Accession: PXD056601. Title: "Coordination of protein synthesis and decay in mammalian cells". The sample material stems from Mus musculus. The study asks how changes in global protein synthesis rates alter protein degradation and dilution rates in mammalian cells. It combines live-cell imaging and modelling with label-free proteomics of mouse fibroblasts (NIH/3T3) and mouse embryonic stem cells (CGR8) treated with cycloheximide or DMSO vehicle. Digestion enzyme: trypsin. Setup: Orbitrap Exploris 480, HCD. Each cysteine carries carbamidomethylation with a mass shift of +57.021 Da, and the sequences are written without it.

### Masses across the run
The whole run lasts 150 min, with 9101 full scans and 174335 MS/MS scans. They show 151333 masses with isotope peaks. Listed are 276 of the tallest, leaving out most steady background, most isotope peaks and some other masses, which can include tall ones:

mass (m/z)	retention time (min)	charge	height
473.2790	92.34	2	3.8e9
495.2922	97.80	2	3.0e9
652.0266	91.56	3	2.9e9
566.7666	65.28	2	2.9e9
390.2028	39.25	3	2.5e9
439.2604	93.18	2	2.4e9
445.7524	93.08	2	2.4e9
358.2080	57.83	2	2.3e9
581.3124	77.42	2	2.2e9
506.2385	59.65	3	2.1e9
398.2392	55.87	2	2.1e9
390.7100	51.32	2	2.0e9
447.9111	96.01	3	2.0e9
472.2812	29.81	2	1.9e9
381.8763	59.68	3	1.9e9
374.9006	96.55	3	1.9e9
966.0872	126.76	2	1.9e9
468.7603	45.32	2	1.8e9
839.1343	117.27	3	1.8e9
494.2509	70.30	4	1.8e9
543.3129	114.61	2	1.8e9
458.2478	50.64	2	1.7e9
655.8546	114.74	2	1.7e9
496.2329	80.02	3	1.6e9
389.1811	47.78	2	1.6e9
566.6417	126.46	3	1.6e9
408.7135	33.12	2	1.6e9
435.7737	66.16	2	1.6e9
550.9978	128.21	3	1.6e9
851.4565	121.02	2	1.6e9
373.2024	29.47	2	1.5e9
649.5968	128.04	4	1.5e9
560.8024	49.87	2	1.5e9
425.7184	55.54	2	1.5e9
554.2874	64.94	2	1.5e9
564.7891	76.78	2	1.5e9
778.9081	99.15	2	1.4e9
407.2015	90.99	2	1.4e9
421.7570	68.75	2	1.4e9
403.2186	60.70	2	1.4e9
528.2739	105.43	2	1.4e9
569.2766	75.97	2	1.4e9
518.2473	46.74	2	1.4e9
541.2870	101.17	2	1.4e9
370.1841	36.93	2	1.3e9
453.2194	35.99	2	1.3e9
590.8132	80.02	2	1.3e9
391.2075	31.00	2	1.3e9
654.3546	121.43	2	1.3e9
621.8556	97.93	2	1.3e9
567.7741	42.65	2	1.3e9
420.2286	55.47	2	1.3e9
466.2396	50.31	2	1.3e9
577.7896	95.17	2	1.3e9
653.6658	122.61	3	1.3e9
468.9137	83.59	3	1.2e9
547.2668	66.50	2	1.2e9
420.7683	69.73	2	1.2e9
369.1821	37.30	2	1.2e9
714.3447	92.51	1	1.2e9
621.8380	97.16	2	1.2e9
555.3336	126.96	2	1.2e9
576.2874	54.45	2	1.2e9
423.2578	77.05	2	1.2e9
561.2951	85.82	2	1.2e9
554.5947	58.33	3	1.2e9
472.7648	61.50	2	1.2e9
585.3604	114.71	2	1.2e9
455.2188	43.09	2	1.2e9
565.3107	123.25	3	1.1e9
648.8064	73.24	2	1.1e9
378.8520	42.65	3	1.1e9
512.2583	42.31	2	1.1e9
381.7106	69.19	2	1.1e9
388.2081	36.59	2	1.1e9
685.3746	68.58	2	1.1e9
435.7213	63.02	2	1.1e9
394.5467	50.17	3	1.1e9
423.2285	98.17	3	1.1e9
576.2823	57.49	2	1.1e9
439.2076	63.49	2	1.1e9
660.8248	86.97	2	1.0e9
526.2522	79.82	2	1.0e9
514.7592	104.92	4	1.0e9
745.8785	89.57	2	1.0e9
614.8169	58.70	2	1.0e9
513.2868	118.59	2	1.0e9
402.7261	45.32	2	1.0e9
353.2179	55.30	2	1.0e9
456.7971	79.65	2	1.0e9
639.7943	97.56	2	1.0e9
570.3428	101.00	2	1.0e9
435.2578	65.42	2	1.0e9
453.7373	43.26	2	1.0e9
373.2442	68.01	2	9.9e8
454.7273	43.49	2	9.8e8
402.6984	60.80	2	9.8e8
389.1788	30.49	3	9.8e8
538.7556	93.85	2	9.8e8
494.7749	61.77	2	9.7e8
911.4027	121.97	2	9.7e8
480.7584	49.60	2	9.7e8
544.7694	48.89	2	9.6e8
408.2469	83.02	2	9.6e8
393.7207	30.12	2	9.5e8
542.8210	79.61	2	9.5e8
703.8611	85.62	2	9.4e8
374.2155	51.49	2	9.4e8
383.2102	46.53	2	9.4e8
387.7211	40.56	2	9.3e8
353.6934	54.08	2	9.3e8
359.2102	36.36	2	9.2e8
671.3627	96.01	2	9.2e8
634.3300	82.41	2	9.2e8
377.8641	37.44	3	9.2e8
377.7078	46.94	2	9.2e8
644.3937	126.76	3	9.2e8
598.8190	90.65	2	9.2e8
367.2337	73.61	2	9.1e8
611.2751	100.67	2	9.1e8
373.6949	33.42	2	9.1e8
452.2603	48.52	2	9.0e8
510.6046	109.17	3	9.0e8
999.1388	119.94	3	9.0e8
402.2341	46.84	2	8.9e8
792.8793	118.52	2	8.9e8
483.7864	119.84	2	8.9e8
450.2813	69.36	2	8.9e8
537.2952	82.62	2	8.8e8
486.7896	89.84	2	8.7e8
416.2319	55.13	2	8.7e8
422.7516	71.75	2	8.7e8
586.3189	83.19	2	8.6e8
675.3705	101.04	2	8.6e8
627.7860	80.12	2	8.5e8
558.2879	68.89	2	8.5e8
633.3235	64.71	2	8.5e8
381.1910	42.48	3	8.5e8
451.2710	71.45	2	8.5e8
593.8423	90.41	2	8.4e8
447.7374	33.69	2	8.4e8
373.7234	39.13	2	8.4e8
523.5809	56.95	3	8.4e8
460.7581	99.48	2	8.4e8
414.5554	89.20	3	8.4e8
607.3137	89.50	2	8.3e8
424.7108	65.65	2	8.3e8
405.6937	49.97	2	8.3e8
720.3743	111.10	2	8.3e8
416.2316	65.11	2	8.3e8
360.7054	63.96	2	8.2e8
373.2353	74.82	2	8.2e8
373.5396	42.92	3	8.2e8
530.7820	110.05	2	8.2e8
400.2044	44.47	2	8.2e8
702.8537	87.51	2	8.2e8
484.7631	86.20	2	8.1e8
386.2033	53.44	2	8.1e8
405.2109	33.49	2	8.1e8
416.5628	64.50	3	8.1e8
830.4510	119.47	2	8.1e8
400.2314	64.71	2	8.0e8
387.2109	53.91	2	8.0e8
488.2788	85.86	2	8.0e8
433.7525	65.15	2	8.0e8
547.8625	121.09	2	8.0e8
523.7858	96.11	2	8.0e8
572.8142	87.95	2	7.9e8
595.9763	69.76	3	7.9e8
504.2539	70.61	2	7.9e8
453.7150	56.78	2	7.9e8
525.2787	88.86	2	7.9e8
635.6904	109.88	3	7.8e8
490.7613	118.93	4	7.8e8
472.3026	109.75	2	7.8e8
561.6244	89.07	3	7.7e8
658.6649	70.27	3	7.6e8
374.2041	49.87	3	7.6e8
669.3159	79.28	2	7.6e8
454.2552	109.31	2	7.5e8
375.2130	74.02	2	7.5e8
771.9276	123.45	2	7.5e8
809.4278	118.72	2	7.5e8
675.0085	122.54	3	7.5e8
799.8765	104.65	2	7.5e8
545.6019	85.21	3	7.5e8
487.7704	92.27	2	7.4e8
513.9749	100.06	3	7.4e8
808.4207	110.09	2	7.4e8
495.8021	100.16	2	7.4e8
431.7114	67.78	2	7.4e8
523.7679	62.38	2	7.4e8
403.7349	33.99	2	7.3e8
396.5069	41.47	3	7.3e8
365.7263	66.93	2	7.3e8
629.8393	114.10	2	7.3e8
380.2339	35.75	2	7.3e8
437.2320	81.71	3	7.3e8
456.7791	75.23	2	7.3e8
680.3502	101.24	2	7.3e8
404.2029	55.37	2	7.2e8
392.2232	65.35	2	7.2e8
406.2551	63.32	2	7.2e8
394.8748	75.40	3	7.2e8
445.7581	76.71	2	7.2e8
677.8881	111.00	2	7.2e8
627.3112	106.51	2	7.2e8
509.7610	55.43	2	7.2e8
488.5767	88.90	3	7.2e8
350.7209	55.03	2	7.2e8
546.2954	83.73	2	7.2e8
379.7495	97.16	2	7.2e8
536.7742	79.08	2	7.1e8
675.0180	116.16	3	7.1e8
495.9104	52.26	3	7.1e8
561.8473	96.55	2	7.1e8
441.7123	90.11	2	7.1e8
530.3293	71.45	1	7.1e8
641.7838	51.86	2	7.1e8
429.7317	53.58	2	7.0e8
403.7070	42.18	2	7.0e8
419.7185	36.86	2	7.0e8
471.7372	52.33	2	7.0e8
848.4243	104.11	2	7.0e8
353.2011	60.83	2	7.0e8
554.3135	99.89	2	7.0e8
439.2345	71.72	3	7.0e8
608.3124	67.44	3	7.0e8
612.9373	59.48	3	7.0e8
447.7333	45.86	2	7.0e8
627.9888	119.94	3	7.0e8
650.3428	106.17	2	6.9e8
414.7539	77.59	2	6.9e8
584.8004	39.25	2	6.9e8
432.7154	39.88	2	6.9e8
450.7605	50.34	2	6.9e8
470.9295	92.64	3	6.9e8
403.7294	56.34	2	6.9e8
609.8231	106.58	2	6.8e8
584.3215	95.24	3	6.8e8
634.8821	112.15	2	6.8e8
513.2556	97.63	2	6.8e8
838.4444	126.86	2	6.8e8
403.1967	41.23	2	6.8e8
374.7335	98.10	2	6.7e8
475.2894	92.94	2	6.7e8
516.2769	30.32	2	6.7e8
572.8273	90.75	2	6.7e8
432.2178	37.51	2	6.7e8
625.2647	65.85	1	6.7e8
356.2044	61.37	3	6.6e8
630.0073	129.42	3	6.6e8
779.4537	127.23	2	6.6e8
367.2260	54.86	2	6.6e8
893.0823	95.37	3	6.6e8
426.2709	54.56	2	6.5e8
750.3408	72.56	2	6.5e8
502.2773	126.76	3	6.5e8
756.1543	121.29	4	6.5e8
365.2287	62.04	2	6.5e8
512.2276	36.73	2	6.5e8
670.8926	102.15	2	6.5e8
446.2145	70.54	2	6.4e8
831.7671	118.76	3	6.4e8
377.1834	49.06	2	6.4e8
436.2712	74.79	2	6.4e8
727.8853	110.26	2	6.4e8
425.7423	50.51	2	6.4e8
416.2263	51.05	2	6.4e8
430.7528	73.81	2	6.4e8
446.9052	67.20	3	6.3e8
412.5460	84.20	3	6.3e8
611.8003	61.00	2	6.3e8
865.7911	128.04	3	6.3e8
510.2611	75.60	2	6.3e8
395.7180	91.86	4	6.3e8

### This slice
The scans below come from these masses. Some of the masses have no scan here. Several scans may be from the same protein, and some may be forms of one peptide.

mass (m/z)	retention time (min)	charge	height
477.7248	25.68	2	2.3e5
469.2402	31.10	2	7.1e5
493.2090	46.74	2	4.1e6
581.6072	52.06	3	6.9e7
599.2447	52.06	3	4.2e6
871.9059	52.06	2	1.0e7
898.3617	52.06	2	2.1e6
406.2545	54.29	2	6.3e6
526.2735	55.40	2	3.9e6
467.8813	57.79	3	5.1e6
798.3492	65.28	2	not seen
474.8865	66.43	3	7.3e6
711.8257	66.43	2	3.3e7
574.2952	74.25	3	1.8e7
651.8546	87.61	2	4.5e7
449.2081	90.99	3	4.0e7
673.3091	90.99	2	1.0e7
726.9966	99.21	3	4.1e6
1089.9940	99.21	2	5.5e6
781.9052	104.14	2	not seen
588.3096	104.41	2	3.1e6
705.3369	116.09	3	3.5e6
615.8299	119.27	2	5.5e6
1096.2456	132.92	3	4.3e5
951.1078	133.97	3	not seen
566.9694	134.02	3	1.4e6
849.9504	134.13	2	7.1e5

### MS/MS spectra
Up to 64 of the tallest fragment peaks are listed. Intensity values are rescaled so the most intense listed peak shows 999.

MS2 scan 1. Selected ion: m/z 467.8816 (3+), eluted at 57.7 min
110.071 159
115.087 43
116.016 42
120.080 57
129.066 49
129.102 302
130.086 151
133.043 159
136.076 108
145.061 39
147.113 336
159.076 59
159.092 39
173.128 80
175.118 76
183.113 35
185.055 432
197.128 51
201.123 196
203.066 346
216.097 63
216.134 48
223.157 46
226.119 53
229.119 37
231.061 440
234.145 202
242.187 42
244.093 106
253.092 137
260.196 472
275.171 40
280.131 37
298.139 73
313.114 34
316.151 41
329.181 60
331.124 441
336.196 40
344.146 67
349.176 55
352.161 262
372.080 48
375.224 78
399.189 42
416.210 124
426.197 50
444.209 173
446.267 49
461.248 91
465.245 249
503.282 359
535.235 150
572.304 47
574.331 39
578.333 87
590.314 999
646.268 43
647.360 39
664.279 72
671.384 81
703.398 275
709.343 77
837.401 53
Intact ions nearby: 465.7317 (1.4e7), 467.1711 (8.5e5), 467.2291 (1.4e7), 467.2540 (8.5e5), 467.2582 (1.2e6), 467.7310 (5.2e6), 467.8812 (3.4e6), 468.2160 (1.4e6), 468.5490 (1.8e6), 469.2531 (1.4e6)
Shortlist:
* DHVLLCEGEDSK, probability 99%
Source protein: Jupiter microtubule associated homolog 2 (Jpt2, Q6PGH2)
Fragment matches:
imm(H) 110.071
y1-H2O 129.102
y1-NH3 130.086
imm(C(cam)) 133.043
y1 147.113
y2-H2O 216.134
y2 234.145
b2 253.092
y3 349.176
b3 352.161
b4 465.245
y5 535.235
b5 578.333
y6-H2O 646.268
y6 664.279

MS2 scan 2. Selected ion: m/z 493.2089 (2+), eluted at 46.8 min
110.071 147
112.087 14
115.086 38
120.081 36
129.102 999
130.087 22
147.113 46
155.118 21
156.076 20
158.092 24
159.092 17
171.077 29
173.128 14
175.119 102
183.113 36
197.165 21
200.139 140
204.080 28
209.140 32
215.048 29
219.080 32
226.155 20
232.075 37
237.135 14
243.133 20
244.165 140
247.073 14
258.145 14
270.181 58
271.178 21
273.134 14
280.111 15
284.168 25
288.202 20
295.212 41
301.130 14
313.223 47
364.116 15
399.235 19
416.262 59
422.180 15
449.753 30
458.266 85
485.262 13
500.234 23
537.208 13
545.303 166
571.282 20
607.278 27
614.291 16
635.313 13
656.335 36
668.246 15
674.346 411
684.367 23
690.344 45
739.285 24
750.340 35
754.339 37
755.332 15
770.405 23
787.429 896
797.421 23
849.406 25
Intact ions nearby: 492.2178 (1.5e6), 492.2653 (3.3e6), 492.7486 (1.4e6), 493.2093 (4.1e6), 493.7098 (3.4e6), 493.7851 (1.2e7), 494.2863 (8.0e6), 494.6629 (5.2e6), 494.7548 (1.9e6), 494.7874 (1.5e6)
Shortlist:
* ACFTM[Oxidation]DPK, probability 90%
Source protein: Valine--tRNA ligase (Vars1, Q9Z1Q9)
Fragment matches:
imm(F) 120.081
y1-H2O 129.102
y1-NH3 130.087
y1 147.113
a2 204.080
y2-H2O 226.155
b2 232.075
y2 244.165
y5 607.278
y6-CH4SO 690.344
y6 754.339
Probably mixed in: DMAMDSCR [z=2] - y1 175.119, b2 247.073, y3 422.180, y4 537.208, y5 668.246, y6 739.285

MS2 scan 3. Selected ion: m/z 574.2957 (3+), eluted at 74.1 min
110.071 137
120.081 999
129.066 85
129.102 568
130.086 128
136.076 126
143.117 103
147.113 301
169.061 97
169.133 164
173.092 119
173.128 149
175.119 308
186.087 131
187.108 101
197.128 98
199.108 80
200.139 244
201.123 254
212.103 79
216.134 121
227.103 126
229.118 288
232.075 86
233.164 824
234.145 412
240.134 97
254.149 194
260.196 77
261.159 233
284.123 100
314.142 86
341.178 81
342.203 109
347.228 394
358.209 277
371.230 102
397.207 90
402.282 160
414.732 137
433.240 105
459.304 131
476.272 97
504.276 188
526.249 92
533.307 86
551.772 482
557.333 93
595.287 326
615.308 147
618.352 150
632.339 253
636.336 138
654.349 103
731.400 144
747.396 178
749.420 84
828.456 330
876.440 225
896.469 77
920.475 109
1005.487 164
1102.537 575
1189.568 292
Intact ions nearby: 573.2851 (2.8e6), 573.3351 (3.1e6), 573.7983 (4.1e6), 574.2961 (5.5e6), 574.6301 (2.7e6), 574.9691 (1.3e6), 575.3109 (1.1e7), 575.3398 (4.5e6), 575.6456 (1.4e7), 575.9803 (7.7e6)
Shortlist:
* FIATVSPEEETDKVR, probability 99%
Source protein: Leucine-rich repeat and WD repeat-containing protein 1 (LRWD1, Q8BUI3)
Fragment matches:
imm(F) 120.081
y1 175.119
a2 233.164
b2 261.159
y3 402.282
b4 433.240
y9^2+ 551.772
y10^2+ 595.287
y5 618.352
y6 747.396
y7 876.440
y8 1005.487
y9 1102.537
y10 1189.568

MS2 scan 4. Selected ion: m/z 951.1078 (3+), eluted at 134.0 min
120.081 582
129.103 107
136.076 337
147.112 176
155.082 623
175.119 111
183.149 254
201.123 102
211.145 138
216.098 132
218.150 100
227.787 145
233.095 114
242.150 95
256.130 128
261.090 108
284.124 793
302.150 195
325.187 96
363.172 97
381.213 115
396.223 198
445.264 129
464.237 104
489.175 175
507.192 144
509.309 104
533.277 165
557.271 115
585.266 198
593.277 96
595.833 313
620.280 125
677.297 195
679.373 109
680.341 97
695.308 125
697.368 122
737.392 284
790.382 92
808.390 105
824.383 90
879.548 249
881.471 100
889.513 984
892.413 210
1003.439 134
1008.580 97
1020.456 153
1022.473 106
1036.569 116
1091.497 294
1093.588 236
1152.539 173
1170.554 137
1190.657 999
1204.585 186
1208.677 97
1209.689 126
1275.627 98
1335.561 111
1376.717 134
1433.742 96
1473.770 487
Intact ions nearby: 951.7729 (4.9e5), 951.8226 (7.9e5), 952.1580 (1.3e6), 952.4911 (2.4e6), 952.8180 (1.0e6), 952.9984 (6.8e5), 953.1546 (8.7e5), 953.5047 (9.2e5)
Shortlist:
* TEGSLEGCLDCLLQALAQNNAETSEK, probability 90%
Source protein: Rap1 GTPase-GDP dissociation stimulator 1 (Rap1gds1, E9Q912)
Fragment matches:
y1-H2O 129.103
y1 147.112
y4 464.237
y5 593.277
y8 892.413
y9-NH3 1003.439
y9 1020.456
y10 1091.497
y11 1204.585
y12 1275.627
b12 1335.561

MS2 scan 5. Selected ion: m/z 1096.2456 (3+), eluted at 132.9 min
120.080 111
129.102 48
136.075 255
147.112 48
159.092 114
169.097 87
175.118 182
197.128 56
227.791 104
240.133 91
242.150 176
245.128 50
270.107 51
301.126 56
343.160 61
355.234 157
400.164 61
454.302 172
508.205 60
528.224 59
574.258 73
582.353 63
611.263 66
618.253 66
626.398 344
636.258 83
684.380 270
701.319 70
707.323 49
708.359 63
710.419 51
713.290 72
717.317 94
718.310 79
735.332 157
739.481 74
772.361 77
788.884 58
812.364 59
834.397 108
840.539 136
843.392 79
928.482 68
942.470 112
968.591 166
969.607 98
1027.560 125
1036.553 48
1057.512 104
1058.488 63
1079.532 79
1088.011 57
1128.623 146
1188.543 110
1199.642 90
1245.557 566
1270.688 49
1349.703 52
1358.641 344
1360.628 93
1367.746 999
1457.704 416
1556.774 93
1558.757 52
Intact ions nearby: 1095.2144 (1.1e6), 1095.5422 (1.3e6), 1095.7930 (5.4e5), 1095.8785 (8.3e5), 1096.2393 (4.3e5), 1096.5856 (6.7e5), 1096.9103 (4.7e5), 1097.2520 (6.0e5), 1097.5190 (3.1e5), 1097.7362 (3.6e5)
Shortlist:
* AAVLVQQW[Dioxidation]VSYADTELIPAACGATLPALGLR, probability 90%
Source protein: Valine--tRNA ligase (Vars1, Q9Z1Q9)
Fragment matches:
imm(Y) 136.075
imm(W) 159.092
int. PA 169.097
y1 175.118
int. PAA 240.133
b3 242.150
b4 355.234
int. PAAC 400.164
b5 454.302
int. PAACGA 528.224
int. VQQW[Dioxidation] 574.258
b6 582.353
y6 626.398
y14^2+ 684.380
b7 710.419
y7 739.481
y8 840.539
b8 928.482
y10 968.591
b9 1027.560
y11 1128.623
y12 1199.642
y13 1270.688
y14 1367.746

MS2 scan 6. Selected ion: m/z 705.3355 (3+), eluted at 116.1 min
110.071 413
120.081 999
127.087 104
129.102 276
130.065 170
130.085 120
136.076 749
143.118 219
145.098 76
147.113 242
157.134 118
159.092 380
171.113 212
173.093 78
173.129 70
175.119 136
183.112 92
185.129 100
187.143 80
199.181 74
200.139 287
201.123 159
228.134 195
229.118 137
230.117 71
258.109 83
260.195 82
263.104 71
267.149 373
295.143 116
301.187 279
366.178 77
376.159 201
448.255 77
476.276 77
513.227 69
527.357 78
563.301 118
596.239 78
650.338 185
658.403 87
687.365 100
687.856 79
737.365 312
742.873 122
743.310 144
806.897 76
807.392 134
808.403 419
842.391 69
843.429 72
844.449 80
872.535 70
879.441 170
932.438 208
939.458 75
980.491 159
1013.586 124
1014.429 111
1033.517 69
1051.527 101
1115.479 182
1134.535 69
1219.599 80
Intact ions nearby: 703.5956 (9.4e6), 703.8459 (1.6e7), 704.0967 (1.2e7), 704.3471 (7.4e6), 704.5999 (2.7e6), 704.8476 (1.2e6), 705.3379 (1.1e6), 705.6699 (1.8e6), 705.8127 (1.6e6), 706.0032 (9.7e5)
Shortlist: not identified

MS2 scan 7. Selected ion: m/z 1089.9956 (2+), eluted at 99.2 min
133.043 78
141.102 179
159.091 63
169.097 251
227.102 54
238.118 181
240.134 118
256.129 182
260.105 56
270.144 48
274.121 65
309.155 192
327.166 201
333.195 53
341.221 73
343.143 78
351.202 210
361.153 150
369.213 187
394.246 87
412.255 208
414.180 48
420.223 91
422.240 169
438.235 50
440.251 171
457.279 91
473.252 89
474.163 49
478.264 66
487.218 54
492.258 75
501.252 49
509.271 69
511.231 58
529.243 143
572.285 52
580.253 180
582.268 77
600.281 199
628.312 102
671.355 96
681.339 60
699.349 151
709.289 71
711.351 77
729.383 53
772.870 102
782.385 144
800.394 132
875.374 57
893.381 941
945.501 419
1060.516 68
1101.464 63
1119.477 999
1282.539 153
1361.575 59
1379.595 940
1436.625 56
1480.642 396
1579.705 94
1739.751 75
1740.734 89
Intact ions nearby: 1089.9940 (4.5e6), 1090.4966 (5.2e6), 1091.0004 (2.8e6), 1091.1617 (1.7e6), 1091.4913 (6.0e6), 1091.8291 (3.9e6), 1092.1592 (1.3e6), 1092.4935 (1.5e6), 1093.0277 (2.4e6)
Shortlist:
* APASLCVTPYPEPSECSWK, probability 99%
Source protein: Valine--tRNA ligase (Vars1, Q9Z1Q9)
Fragment matches:
imm(C(cam)) 133.043
a2 141.102
imm(W) 159.091
b2 169.097
int. PE 227.102
int. PAS-H2O 238.118
b3 240.134
int. PAS 256.129
int. CV 260.105
int. LC 274.121
b4-H2O 309.155
b4 327.166
y2 333.195
int. SLC-H2O 343.143
int. SLC 361.153
int. PASL 369.213
a5 412.255
y3 420.223
b5-H2O 422.240
b5 440.251
int. PSEC 474.163
int. PYPE 487.218
int. PASLC 529.243
a6 572.285
y4 580.253
b6-H2O 582.268
b6 600.281
int. PASLCV 628.312
a7 671.355
b7-H2O 681.339
b7 699.349
y5 709.289
b8-H2O 782.385
b8 800.394
y7-H2O 875.374
y7 893.381
b10 1060.516
y9-H2O 1101.464
y9 1119.477
y10 1282.539
y11-H2O 1361.575
y11 1379.595
y12 1480.642
y13 1579.705
y14 1739.751

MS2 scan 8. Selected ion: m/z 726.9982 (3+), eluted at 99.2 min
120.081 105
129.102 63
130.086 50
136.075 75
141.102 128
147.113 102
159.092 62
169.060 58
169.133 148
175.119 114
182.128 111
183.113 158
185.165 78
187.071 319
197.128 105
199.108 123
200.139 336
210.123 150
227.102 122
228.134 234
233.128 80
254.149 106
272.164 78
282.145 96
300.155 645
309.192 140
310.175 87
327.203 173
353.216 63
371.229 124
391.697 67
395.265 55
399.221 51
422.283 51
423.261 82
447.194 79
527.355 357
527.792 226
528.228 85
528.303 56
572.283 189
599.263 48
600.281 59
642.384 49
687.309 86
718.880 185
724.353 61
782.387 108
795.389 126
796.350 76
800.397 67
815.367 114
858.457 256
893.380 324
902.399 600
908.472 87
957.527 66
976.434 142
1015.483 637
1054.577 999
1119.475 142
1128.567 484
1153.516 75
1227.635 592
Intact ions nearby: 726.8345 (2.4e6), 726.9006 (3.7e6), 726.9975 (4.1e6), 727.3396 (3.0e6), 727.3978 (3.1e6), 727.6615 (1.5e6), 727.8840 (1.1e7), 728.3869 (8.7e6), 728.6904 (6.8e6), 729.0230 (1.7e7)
The same neutral mass as scan 7, at another charge and at about the same time. Recurring here: scan 7's b6, b8, y7 and y9.
Shortlist:
* APASLCVTPYPEPSECSWK, probability 90%
Source protein: Valine--tRNA ligase (Vars1, Q9Z1Q9)
Fragment matches:
y1-H2O 129.102
y1-NH3 130.086
imm(Y) 136.075
a2 141.102
y1 147.113
imm(W) 159.092
y7^2+ 447.194
b6 600.281
b8-H2O 782.387
b8 800.397
y7 893.380
y9 1119.475
Probably mixed in: QVVILSQDSFYR [z=2] - y1 175.119, b2 228.134, b3 327.203, y4 572.283, y5 687.309, y6 815.367, y7 902.399, y8 1015.483, y9 1128.567, y10 1227.635

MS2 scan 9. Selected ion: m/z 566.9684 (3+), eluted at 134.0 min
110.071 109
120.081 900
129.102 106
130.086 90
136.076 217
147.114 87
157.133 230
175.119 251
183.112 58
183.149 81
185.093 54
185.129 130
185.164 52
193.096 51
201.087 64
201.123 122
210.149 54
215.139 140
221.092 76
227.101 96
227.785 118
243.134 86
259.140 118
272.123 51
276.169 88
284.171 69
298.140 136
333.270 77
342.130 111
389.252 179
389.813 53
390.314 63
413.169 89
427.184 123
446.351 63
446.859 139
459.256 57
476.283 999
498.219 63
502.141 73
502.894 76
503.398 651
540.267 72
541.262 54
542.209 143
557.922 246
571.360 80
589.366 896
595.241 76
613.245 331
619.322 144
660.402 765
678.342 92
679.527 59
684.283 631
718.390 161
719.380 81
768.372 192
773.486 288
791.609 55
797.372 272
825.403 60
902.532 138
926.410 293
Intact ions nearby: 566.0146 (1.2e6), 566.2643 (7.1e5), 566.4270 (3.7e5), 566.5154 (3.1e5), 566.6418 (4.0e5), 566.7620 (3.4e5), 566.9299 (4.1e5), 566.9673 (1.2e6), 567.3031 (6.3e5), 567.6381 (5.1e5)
Shortlist:
* DPEAEAALELALSITR, probability 99%
Source protein: Valine--tRNA ligase (Vars1, Q9Z1Q9)
Fragment matches:
int. AL-CO 157.133
y1 175.119
int. LS-H2O 183.112
a2 185.093
int. AL 185.129
int. EA 201.087
int. LS 201.123
int. IT 215.139
int. PE 227.101
int. LE 243.134
y2-NH3 259.140
int. AEA 272.123
y2 276.169
int. PEA 298.140
b3 342.130
y3 389.252
b4 413.169
int. PEAE 427.184
y4-NH3 459.256
y4 476.283
int. PEAEA 498.219
b5 542.209
y5-H2O 571.360
y5 589.366
b6-H2O 595.241
b6 613.245
y6 660.402
b7 684.283
y7 773.486
b8 797.372
y8 902.532
b9 926.410

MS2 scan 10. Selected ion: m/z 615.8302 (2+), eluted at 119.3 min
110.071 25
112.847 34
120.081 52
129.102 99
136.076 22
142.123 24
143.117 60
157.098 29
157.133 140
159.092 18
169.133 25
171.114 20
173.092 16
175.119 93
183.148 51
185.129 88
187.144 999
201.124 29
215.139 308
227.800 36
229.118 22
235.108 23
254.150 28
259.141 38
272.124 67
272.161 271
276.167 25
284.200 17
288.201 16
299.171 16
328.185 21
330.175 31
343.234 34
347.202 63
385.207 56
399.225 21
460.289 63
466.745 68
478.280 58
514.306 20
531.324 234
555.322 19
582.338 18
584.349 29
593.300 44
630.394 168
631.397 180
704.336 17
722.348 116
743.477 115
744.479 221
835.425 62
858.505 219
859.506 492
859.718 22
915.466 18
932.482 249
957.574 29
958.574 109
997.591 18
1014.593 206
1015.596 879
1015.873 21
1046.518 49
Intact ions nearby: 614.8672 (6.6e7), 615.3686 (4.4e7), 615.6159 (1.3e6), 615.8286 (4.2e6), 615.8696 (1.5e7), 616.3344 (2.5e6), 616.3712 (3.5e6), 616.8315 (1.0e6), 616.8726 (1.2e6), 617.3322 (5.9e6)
Shortlist:
* ALNPLEDW[Trp->Kynurenin]LR, probability 90%
Source protein: Valine--tRNA ligase (Vars1, Q9Z1Q9)
Fragment matches:
a2 157.133
imm(W) 159.092
y1 175.119
b2 185.129
y2 288.201
b3 299.171
y7^2+ 466.745
y3 478.280
y4 593.300
y5-H2O 704.336
y5 722.348
y6 835.425
y7-NH3 915.466
y7 932.482
y8 1046.518

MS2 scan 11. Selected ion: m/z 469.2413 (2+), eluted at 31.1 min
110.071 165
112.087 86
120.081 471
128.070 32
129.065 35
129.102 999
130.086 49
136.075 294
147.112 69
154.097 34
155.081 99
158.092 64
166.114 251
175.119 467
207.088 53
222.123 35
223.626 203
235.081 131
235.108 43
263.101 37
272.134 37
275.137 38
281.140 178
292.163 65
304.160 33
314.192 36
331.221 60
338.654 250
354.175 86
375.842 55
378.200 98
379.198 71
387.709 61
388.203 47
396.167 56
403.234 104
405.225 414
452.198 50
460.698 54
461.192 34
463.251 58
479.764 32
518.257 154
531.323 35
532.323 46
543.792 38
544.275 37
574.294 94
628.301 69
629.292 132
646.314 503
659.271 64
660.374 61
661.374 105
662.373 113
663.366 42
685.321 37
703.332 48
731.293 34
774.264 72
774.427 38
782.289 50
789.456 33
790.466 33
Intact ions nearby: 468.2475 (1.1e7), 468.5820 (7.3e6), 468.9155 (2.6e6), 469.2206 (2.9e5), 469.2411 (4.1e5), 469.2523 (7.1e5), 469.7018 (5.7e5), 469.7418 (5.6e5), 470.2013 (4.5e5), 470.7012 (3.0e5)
Shortlist:
* YKQDVER, probability 99%
Source protein: Structural maintenance of chromosomes protein 5 (Smc5, Q8CG46)
Fragment matches:
imm(R-NH3) 112.087
imm(Y) 136.075
y1-NH3 158.092
y1 175.119
b2-NH3 275.137
b2 292.163
y2 304.160
y6-NH3^2+ 379.198
y6^2+ 387.709
y4 518.257
y5-H2O 628.301
y5-NH3 629.292
y5 646.314

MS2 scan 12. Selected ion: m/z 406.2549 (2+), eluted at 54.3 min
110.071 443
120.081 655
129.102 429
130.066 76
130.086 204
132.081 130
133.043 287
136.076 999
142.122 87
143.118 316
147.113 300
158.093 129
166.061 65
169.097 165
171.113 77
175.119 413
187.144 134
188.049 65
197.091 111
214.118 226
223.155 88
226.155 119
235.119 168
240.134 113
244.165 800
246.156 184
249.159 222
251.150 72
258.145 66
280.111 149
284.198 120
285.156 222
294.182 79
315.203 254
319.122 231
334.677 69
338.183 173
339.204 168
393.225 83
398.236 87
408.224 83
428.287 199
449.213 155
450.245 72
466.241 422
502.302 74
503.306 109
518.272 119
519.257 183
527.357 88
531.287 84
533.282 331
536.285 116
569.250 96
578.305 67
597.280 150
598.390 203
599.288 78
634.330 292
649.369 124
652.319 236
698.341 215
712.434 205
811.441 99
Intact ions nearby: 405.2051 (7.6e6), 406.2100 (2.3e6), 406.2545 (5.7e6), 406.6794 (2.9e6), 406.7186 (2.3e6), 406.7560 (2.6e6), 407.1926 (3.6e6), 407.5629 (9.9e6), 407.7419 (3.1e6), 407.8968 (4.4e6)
Shortlist:
* VNAVIAPK, probability 99%
Source protein: Structural maintenance of chromosomes protein 5 (Smc5, Q8CG46)
Fragment matches:
y1-H2O 129.102
y1-NH3 130.086
y1 147.113
b2-NH3 197.091
b2 214.118
y2-H2O 226.155
y2 244.165
int. AVI 284.198
b3 285.156
y3 315.203
int. NAVI 398.236
y4 428.287
y5 527.357
y6 598.390
y7 712.434

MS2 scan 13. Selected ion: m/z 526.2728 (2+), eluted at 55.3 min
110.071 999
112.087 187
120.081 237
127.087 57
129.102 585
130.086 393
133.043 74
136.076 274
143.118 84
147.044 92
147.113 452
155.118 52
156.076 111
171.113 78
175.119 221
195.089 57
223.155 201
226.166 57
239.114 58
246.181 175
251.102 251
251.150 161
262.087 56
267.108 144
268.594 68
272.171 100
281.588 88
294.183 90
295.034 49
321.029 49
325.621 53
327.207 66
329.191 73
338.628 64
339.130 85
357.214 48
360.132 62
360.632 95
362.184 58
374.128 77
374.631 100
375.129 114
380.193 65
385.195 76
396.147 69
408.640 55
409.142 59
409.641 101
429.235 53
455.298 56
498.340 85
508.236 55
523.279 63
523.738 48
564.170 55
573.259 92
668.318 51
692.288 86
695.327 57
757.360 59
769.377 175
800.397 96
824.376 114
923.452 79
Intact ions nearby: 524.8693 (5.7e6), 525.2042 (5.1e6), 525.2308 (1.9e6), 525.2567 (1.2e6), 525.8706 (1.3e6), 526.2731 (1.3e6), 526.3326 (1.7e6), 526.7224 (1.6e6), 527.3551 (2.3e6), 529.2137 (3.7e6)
Shortlist:
* KVELDEYR, probability 85%
Source protein: Structural maintenance of chromosomes protein 5 (Smc5, Q8CG46)
Fragment matches:
imm(R-NH3) 112.087
imm(Y) 136.076
y1 175.119
b3 357.214
y5 695.327
y6 824.376
y7 923.452

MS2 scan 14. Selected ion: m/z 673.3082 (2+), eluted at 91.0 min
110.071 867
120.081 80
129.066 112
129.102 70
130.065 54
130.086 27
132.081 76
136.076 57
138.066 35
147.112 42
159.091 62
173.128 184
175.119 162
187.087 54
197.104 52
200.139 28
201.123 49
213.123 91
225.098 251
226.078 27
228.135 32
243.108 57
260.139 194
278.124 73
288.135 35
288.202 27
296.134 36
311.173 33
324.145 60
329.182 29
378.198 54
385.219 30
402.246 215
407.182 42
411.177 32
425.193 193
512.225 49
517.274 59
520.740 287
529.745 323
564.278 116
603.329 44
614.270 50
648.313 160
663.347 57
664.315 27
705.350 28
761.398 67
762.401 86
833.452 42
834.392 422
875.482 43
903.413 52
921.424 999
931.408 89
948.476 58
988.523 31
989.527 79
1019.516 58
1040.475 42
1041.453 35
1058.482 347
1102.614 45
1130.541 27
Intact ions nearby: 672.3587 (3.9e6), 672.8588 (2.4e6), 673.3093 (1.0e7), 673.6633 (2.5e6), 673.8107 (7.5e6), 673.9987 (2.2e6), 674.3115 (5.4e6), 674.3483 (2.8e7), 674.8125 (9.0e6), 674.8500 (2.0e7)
Shortlist:
* TWHSWMDNIR, probability 99%
Source protein: Valine--tRNA ligase (Vars1, Q9Z1Q9)
Fragment matches:
imm(H) 110.071
imm(W) 159.091
y1 175.119
int. HS-CO 197.104
int. NI-CO 200.139
int. HS 225.098
int. NI 228.135
a2 260.139
b2 288.135
y2 288.202
int. WH 324.145
y3-NH3 385.219
y3 402.246
b3-H2O 407.182
int. WHS 411.177
b3 425.193
b4 512.225
y4 517.274
y8-H2O^2+ 520.740
y8^2+ 529.745
y9-NH3^2+ 614.270
y5 648.313
y6 834.392
y7-H2O 903.413
y7 921.424
y8-H2O 1040.475
y8-NH3 1041.453
y8 1058.482

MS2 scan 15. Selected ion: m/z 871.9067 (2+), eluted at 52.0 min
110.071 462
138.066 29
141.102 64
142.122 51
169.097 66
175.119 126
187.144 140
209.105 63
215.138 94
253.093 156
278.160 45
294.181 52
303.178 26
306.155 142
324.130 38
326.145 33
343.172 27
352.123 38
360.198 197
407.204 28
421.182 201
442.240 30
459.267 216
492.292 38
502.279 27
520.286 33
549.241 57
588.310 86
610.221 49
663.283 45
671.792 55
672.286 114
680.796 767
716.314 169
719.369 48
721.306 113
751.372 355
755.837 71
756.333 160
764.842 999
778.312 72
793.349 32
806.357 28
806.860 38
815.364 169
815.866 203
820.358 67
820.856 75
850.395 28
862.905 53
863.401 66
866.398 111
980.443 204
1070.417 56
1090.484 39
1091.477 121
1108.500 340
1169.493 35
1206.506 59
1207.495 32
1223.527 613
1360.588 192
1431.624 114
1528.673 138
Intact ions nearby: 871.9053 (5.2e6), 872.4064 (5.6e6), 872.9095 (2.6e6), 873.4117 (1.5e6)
Shortlist:
* ITPAHDQNDYEVGQR, probability 99%
Source protein: Valine--tRNA ligase (Vars1, Q9Z1Q9)
Fragment matches:
imm(H) 110.071
int. PA-CO 141.102
int. PA 169.097
y1 175.119
a2 187.144
int. AH 209.105
b2 215.138
int. HD 253.093
b3-H2O 294.181
y2 303.178
int. PAH 306.155
int. AHD 324.130
y3-NH3 343.172
y3 360.198
int. TPAH 407.204
int. PAHD 421.182
y4-NH3 442.240
y4 459.267
a5 492.292
b5-H2O 502.279
b5 520.286
int. PAHDQ 549.241
y5 588.310
int. PAHDQN 663.283
y11-H2O^2+ 671.792
y11-NH3^2+ 672.286
y11^2+ 680.796
y12^2+ 716.314
y6 751.372
y13-H2O^2+ 755.837
y13-NH3^2+ 756.333
y13^2+ 764.842
y14-H2O^2+ 806.357
y14-NH3^2+ 806.860
y14^2+ 815.364
y14^2+ isotope 815.866
precursor-H2O^2+ 862.905
precursor-NH3^2+ 863.401
y7 866.398
y8 980.443
y9-H2O 1090.484
y9-NH3 1091.477
y9 1108.500
y10-NH3 1206.506
y10 1223.527
y11 1360.588
y12 1431.624
y13 1528.673

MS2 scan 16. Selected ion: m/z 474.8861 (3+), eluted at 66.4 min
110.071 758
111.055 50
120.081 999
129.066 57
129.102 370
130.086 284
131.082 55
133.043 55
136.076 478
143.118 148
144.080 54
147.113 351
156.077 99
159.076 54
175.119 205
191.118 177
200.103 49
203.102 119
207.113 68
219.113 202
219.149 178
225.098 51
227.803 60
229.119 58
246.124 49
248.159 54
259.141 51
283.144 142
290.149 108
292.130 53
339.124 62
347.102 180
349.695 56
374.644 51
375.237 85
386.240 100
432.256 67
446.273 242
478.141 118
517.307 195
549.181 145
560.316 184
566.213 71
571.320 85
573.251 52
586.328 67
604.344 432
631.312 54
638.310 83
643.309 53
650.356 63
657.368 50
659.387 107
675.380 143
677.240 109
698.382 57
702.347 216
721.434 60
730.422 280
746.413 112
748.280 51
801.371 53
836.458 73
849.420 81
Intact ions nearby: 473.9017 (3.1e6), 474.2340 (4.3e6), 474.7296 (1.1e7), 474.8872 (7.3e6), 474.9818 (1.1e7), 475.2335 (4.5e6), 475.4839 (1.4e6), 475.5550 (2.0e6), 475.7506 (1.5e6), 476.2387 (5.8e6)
Shortlist:
* CGEMAQAASAAVTR, probability 99%
Source protein: Valine--tRNA ligase (Vars1, Q9Z1Q9)
Fragment matches:
a1 133.043
y1 175.119
y2-NH3 259.141
b3 347.102
y3 375.237
y4 446.273
b4 478.141
y5 517.307
b5 549.181
y6-H2O 586.328
y6 604.344
y7-H2O 657.368
y7 675.380
b6 677.240
y8 746.413
b7 748.280
Probably mixed in: AFAVQSAVR [z=2] - b2 219.113, b3 290.149, y4 432.256, y5 560.316, y6 659.387, y7 730.422

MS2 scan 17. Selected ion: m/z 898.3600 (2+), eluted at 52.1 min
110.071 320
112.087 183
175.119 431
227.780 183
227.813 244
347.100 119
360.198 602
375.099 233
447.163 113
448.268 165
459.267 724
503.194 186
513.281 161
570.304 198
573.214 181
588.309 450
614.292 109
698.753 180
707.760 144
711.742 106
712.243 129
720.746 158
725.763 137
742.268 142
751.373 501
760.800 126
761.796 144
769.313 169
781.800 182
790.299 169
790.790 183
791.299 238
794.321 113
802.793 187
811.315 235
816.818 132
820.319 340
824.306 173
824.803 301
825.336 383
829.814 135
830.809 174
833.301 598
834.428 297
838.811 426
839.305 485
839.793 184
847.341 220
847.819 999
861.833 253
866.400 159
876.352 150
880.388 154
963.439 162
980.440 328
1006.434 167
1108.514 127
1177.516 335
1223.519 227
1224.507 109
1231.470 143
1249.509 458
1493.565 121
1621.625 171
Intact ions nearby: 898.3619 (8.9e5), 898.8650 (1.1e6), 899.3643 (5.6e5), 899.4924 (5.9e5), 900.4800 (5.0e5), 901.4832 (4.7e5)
Compared with scan 15, the neutral mass is about 52.91 Da heavier. Recurring here: that scan's y1, y3, y4, y5, y6, y7, y8 and y9. Shifted by that mass, divided by the ion's charge: that scan's y13^2+ to 791.299.
Shortlist:
* ITPAHDQNDYEVGQR with an iron(III) ion in place of three protons (+52.911 Da) (unlocalised), probability 90%
Source protein: Valine--tRNA ligase (Vars1, Q9Z1Q9)
Fragment matches:
imm(H) 110.071
imm(R-NH3) 112.087
y1 175.119
y3 360.198
y4 459.267
y5-H2O 570.304
y5 588.309
y6 751.373
y13^2+ 791.299
b14-NH3^2+ 802.793
b14^2+ 811.315
y14-NH3^2+ 833.301
y7 866.400
y8 980.440
y9 1108.514
b13 1493.565
b14 1621.625

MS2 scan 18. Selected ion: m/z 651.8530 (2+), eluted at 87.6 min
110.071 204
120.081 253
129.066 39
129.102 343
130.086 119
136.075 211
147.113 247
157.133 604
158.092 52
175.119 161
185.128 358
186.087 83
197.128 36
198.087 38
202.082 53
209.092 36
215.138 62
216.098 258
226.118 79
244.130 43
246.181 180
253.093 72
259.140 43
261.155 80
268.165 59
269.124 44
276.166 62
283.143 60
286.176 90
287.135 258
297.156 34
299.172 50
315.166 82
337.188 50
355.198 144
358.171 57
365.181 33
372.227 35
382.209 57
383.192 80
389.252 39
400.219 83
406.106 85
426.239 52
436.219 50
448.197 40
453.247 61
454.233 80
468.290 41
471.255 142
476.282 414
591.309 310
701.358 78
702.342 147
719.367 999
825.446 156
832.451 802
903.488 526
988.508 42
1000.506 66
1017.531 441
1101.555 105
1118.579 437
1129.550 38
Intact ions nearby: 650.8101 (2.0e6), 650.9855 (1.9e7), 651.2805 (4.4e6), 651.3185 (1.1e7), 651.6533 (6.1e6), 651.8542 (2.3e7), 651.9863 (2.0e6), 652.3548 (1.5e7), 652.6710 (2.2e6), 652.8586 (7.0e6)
Shortlist:
* ALTNAIQDSLTR, probability 99%
Source protein: Valine--tRNA ligase (Vars1, Q9Z1Q9)
Fragment matches:
a2 157.133
y1-NH3 158.092
y1 175.119
b2 185.128
int. NA 186.087
int. LT-H2O 197.128
int. TN-H2O 198.087
int. LT 215.138
int. TN 216.098
y2-NH3 259.140
b3-H2O 268.165
int. TNA-H2O 269.124
y2 276.166
b3 286.176
int. TNA 287.135
int. NAI 299.172
y3-NH3 372.227
b4-H2O 382.209
b4-NH3 383.192
y3 389.252
b4 400.219
b5-H2O 453.247
b5-NH3 454.233
b5 471.255
y4 476.282
y5 591.309
y6-H2O 701.358
y6-NH3 702.342
y6 719.367
y7 832.451
y8 903.488
y9-NH3 1000.506
y9 1017.531
y10-NH3 1101.555
y10 1118.579

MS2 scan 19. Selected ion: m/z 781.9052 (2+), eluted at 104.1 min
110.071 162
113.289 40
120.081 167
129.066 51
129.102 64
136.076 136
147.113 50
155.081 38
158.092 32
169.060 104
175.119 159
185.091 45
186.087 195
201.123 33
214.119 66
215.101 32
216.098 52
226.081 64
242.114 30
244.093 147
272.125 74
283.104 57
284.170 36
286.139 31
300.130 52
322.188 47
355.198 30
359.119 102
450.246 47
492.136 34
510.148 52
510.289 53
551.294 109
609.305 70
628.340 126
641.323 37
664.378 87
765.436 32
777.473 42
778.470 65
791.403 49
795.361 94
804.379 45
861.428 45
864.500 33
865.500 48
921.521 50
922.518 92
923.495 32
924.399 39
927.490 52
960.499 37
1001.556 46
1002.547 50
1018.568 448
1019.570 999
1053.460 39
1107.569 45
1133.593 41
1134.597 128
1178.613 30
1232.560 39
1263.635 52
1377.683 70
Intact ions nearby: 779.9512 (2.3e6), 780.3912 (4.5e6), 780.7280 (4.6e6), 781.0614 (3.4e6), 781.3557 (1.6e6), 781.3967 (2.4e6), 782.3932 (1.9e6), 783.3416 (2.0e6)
Shortlist:
* VDGLAFVNEDVVASK, probability 90%
Source protein: Leucine-rich repeat and WD repeat-containing protein 1 (LRWD1, Q8BUI3)
Fragment matches:
imm(F) 120.081
y1-H2O 129.102
y1 147.113
b2 215.101
b3 272.125
y8 861.428
y9 960.499
y10 1107.569
y11 1178.613
Probably mixed in: GQNEDPGSLLTQFR [z=2] - y1 175.119, b2 186.087, b3 300.130, y2 322.188, y3 450.246, y4 551.294, y5 664.378, y7 864.500, y8 921.521, y9 1018.568, y10 1133.593

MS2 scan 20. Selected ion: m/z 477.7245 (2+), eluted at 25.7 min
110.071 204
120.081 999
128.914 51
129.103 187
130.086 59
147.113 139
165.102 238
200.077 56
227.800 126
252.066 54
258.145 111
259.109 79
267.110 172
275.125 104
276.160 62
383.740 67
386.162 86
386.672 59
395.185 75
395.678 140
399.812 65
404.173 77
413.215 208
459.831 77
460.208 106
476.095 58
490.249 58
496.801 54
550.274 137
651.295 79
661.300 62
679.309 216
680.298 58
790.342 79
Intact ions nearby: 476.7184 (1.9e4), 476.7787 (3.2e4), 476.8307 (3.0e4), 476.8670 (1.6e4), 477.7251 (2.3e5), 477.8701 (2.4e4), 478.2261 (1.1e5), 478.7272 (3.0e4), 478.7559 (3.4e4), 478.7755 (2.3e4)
Shortlist:
* FQEHHEK, probability 98%
Source protein: USP6 N-terminal-like protein (Usp6nl, Q80XC3)
Fragment matches:
imm(H) 110.071
imm(F) 120.081
y1-H2O 129.103
y1-NH3 130.086
y1 147.113
y2-H2O 258.145
b2-NH3 259.109
int. EH 267.110
int. HH 275.125
y2 276.160
y6-H2O^2+ 395.185
y6-NH3^2+ 395.678
y3 413.215
y4 550.274
y5-H2O 661.300
y5 679.309

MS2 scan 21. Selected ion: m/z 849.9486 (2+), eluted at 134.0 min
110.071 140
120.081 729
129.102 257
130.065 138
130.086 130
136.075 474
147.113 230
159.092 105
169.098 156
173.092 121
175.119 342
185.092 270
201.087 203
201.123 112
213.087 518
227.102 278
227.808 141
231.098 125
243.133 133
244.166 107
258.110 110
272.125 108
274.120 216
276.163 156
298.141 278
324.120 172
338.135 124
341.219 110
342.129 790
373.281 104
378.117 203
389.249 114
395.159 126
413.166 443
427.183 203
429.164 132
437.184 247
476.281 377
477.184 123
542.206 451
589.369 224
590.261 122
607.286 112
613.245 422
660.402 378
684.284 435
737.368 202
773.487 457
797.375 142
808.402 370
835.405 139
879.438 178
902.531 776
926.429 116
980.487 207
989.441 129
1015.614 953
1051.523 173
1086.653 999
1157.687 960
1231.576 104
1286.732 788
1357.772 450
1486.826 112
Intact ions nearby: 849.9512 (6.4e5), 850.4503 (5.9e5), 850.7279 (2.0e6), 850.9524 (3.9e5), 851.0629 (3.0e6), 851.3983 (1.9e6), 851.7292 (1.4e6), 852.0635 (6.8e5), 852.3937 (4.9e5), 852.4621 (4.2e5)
Same neutral mass as scan 9, in a different charge state and at about the same time. The peaks in common include that scan's y1, y2, y3, y4, y5, y6, y7 and y8.
Shortlist:
* DPEAEAALELALSITR, probability 99%
Source protein: Valine--tRNA ligase (Vars1, Q9Z1Q9)
Fragment matches:
int. EA-CO 173.092
y1 175.119
a2 185.092
int. EA 201.087
int. LS 201.123
b2 213.087
int. PE 227.102
int. LE 243.133
int. AEA 272.125
y2 276.163
int. PEA 298.141
b3-H2O 324.120
b3 342.129
y3 389.249
b4-H2O 395.159
b4 413.166
int. PEAE 427.183
y4 476.281
b5 542.206
y5 589.369
b6 613.245
y6 660.402
b7 684.284
y7 773.487
b8 797.375
y8 902.531
y9 1015.614
y10 1086.653
y11 1157.687
y12 1286.732
y13 1357.772
y14 1486.826
Probably mixed in: LCYVALDFEQEMATAASSSSLEK [z=3] - y1 147.113, b2 274.120, b3 437.184, b5 607.286, y7 737.368, y8 808.402, b7 835.405, y9 879.438, y10 980.487, y11 1051.523

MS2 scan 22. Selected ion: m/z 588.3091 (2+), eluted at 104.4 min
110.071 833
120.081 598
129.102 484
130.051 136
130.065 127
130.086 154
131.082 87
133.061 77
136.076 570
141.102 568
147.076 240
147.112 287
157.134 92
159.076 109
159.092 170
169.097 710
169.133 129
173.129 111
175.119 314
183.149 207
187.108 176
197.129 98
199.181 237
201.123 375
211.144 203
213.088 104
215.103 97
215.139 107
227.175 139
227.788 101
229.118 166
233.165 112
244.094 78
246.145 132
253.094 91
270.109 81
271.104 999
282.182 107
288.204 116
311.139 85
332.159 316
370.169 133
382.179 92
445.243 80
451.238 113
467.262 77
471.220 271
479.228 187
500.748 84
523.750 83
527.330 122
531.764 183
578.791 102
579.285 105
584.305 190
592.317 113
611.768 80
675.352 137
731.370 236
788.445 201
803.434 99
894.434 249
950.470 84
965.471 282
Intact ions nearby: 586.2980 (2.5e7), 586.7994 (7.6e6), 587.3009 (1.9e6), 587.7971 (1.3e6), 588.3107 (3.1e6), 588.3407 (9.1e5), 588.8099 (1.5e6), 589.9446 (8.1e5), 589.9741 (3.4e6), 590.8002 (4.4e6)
Shortlist:
* IPAYFITVHD, probability 99%
Source protein: Valine--tRNA ligase (Vars1, Q9Z1Q9)
Fragment matches:
imm(H) 110.071
imm(F) 120.081
imm(Y) 136.076
int. PA-CO 141.102
int. PA 169.097
int. TV-CO 173.129
a2 183.149
int. IT-H2O 197.129
int. TV 201.123
b2 211.144
int. IT 215.139
y2-H2O 253.094
y2 271.104
b3 282.182
int. YF 311.139
int. PAY 332.159
y3 370.169
int. AYF 382.179
b4 445.243
y4 471.220
int. PAYF 479.228
y9^2+ 531.764
y5 584.305
b5 592.317
y6 731.370
y7 894.434
y8 965.471

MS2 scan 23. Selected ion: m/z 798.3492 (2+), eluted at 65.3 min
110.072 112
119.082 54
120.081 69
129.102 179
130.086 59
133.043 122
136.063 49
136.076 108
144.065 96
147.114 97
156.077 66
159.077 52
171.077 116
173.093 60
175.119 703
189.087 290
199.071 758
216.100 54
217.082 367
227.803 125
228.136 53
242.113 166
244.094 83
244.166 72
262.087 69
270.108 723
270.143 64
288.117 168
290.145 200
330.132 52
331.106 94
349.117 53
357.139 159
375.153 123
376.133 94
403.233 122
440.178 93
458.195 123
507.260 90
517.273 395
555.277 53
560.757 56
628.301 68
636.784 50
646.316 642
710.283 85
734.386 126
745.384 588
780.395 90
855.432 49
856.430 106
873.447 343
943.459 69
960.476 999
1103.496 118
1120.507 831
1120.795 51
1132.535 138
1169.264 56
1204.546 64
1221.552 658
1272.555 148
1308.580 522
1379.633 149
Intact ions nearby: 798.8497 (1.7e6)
Shortlist:
* DTASTCSQVENLDR, probability 99%
Source protein: Leucine-rich repeat and WD repeat-containing protein 1 (LRWD1, Q8BUI3)
Fragment matches:
imm(C(cam)) 133.043
int. AS 159.077
int. TA 173.093
y1 175.119
a2 189.087
b2-H2O 199.071
int. SQ 216.100
b2 217.082
int. QV 228.136
int. EN 244.094
int. TC 262.087
b3-H2O 270.108
b3 288.117
y2 290.145
int. STC-H2O 331.106
int. STC 349.117
b4-H2O 357.139
b4 375.153
y3 403.233
b5-H2O 458.195
y4 517.273
y9^2+ 560.757
y5-H2O 628.301
y5 646.316
y6 745.384
y7-H2O 855.432
y7 873.447
y8-NH3 943.459
y8 960.476
y9 1120.507
y10 1221.552
y11 1308.580
y12 1379.633

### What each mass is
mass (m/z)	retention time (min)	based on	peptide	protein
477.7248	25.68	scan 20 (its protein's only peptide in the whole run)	FQEHHEK	Usp6nl (rests on one peptide)
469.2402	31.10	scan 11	YKQDVER	Smc5
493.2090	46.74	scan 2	ACFTM[Oxidation]DPK	Vars1
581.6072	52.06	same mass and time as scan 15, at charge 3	ITPAHDQNDYEVGQR	Vars1
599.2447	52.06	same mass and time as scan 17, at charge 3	ITPAHDQNDYEVGQR with an iron(III) ion in place of three protons (+52.911 Da); the site is not settled	Vars1
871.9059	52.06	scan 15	ITPAHDQNDYEVGQR	Vars1
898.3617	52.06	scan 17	ITPAHDQNDYEVGQR with an iron(III) ion in place of three protons (+52.911 Da); the site is not settled	Vars1
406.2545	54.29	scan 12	VNAVIAPK	Smc5
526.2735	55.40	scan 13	KVELDEYR	Smc5
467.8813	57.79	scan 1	DHVLLCEGEDSK	Jpt2
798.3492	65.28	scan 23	DTASTCSQVENLDR	LRWD1
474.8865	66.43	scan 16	CGEMAQAASAAVTR	Vars1
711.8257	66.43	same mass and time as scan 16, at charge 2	CGEMAQAASAAVTR	Vars1
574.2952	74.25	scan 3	FIATVSPEEETDKVR	LRWD1
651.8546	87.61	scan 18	ALTNAIQDSLTR	Vars1
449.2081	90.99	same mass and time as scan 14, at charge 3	TWHSWMDNIR	Vars1
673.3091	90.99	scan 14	TWHSWMDNIR	Vars1
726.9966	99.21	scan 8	APASLCVTPYPEPSECSWK	Vars1
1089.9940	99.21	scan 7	APASLCVTPYPEPSECSWK	Vars1
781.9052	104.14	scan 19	VDGLAFVNEDVVASK	LRWD1
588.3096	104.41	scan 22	IPAYFITVHD	Vars1
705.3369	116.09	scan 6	unlabelled	-
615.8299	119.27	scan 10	ALNPLEDW[Trp->Kynurenin]LR	Vars1
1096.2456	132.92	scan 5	AAVLVQQW[Dioxidation]VSYADTELIPAACGATLPALGLR	Vars1
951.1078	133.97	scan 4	TEGSLEGCLDCLLQALAQNNAETSEK	Rap1gds1
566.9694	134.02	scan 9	DPEAEAALELALSITR	Vars1
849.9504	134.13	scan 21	DPEAEAALELALSITR	Vars1

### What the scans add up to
- Scans 2, 5, 7, 8, 9, 10, 14, 15, 16, 17, 18, 21 and 22: 10 peptides of Valine--tRNA ligase (Vars1, Q9Z1Q9). These scans cover residues 92-122, 138-147, 354-365, 442-449, 591-605, 681-694, 707-716, 730-739 and 1081-1115 of its 1263 residues.
- Scans 3, 19 and 23: 3 peptides of Leucine-rich repeat and WD repeat-containing protein 1 (LRWD1, Q8BUI3). These scans cover residues 126-139, 152-166 and 502-516 of its 648 residues.
- Scans 11, 12 and 13: 3 peptides of Structural maintenance of chromosomes protein 5 (Smc5, Q8CG46). These scans cover residues 246-252, 535-542 and 911-918 of its 1101 residues.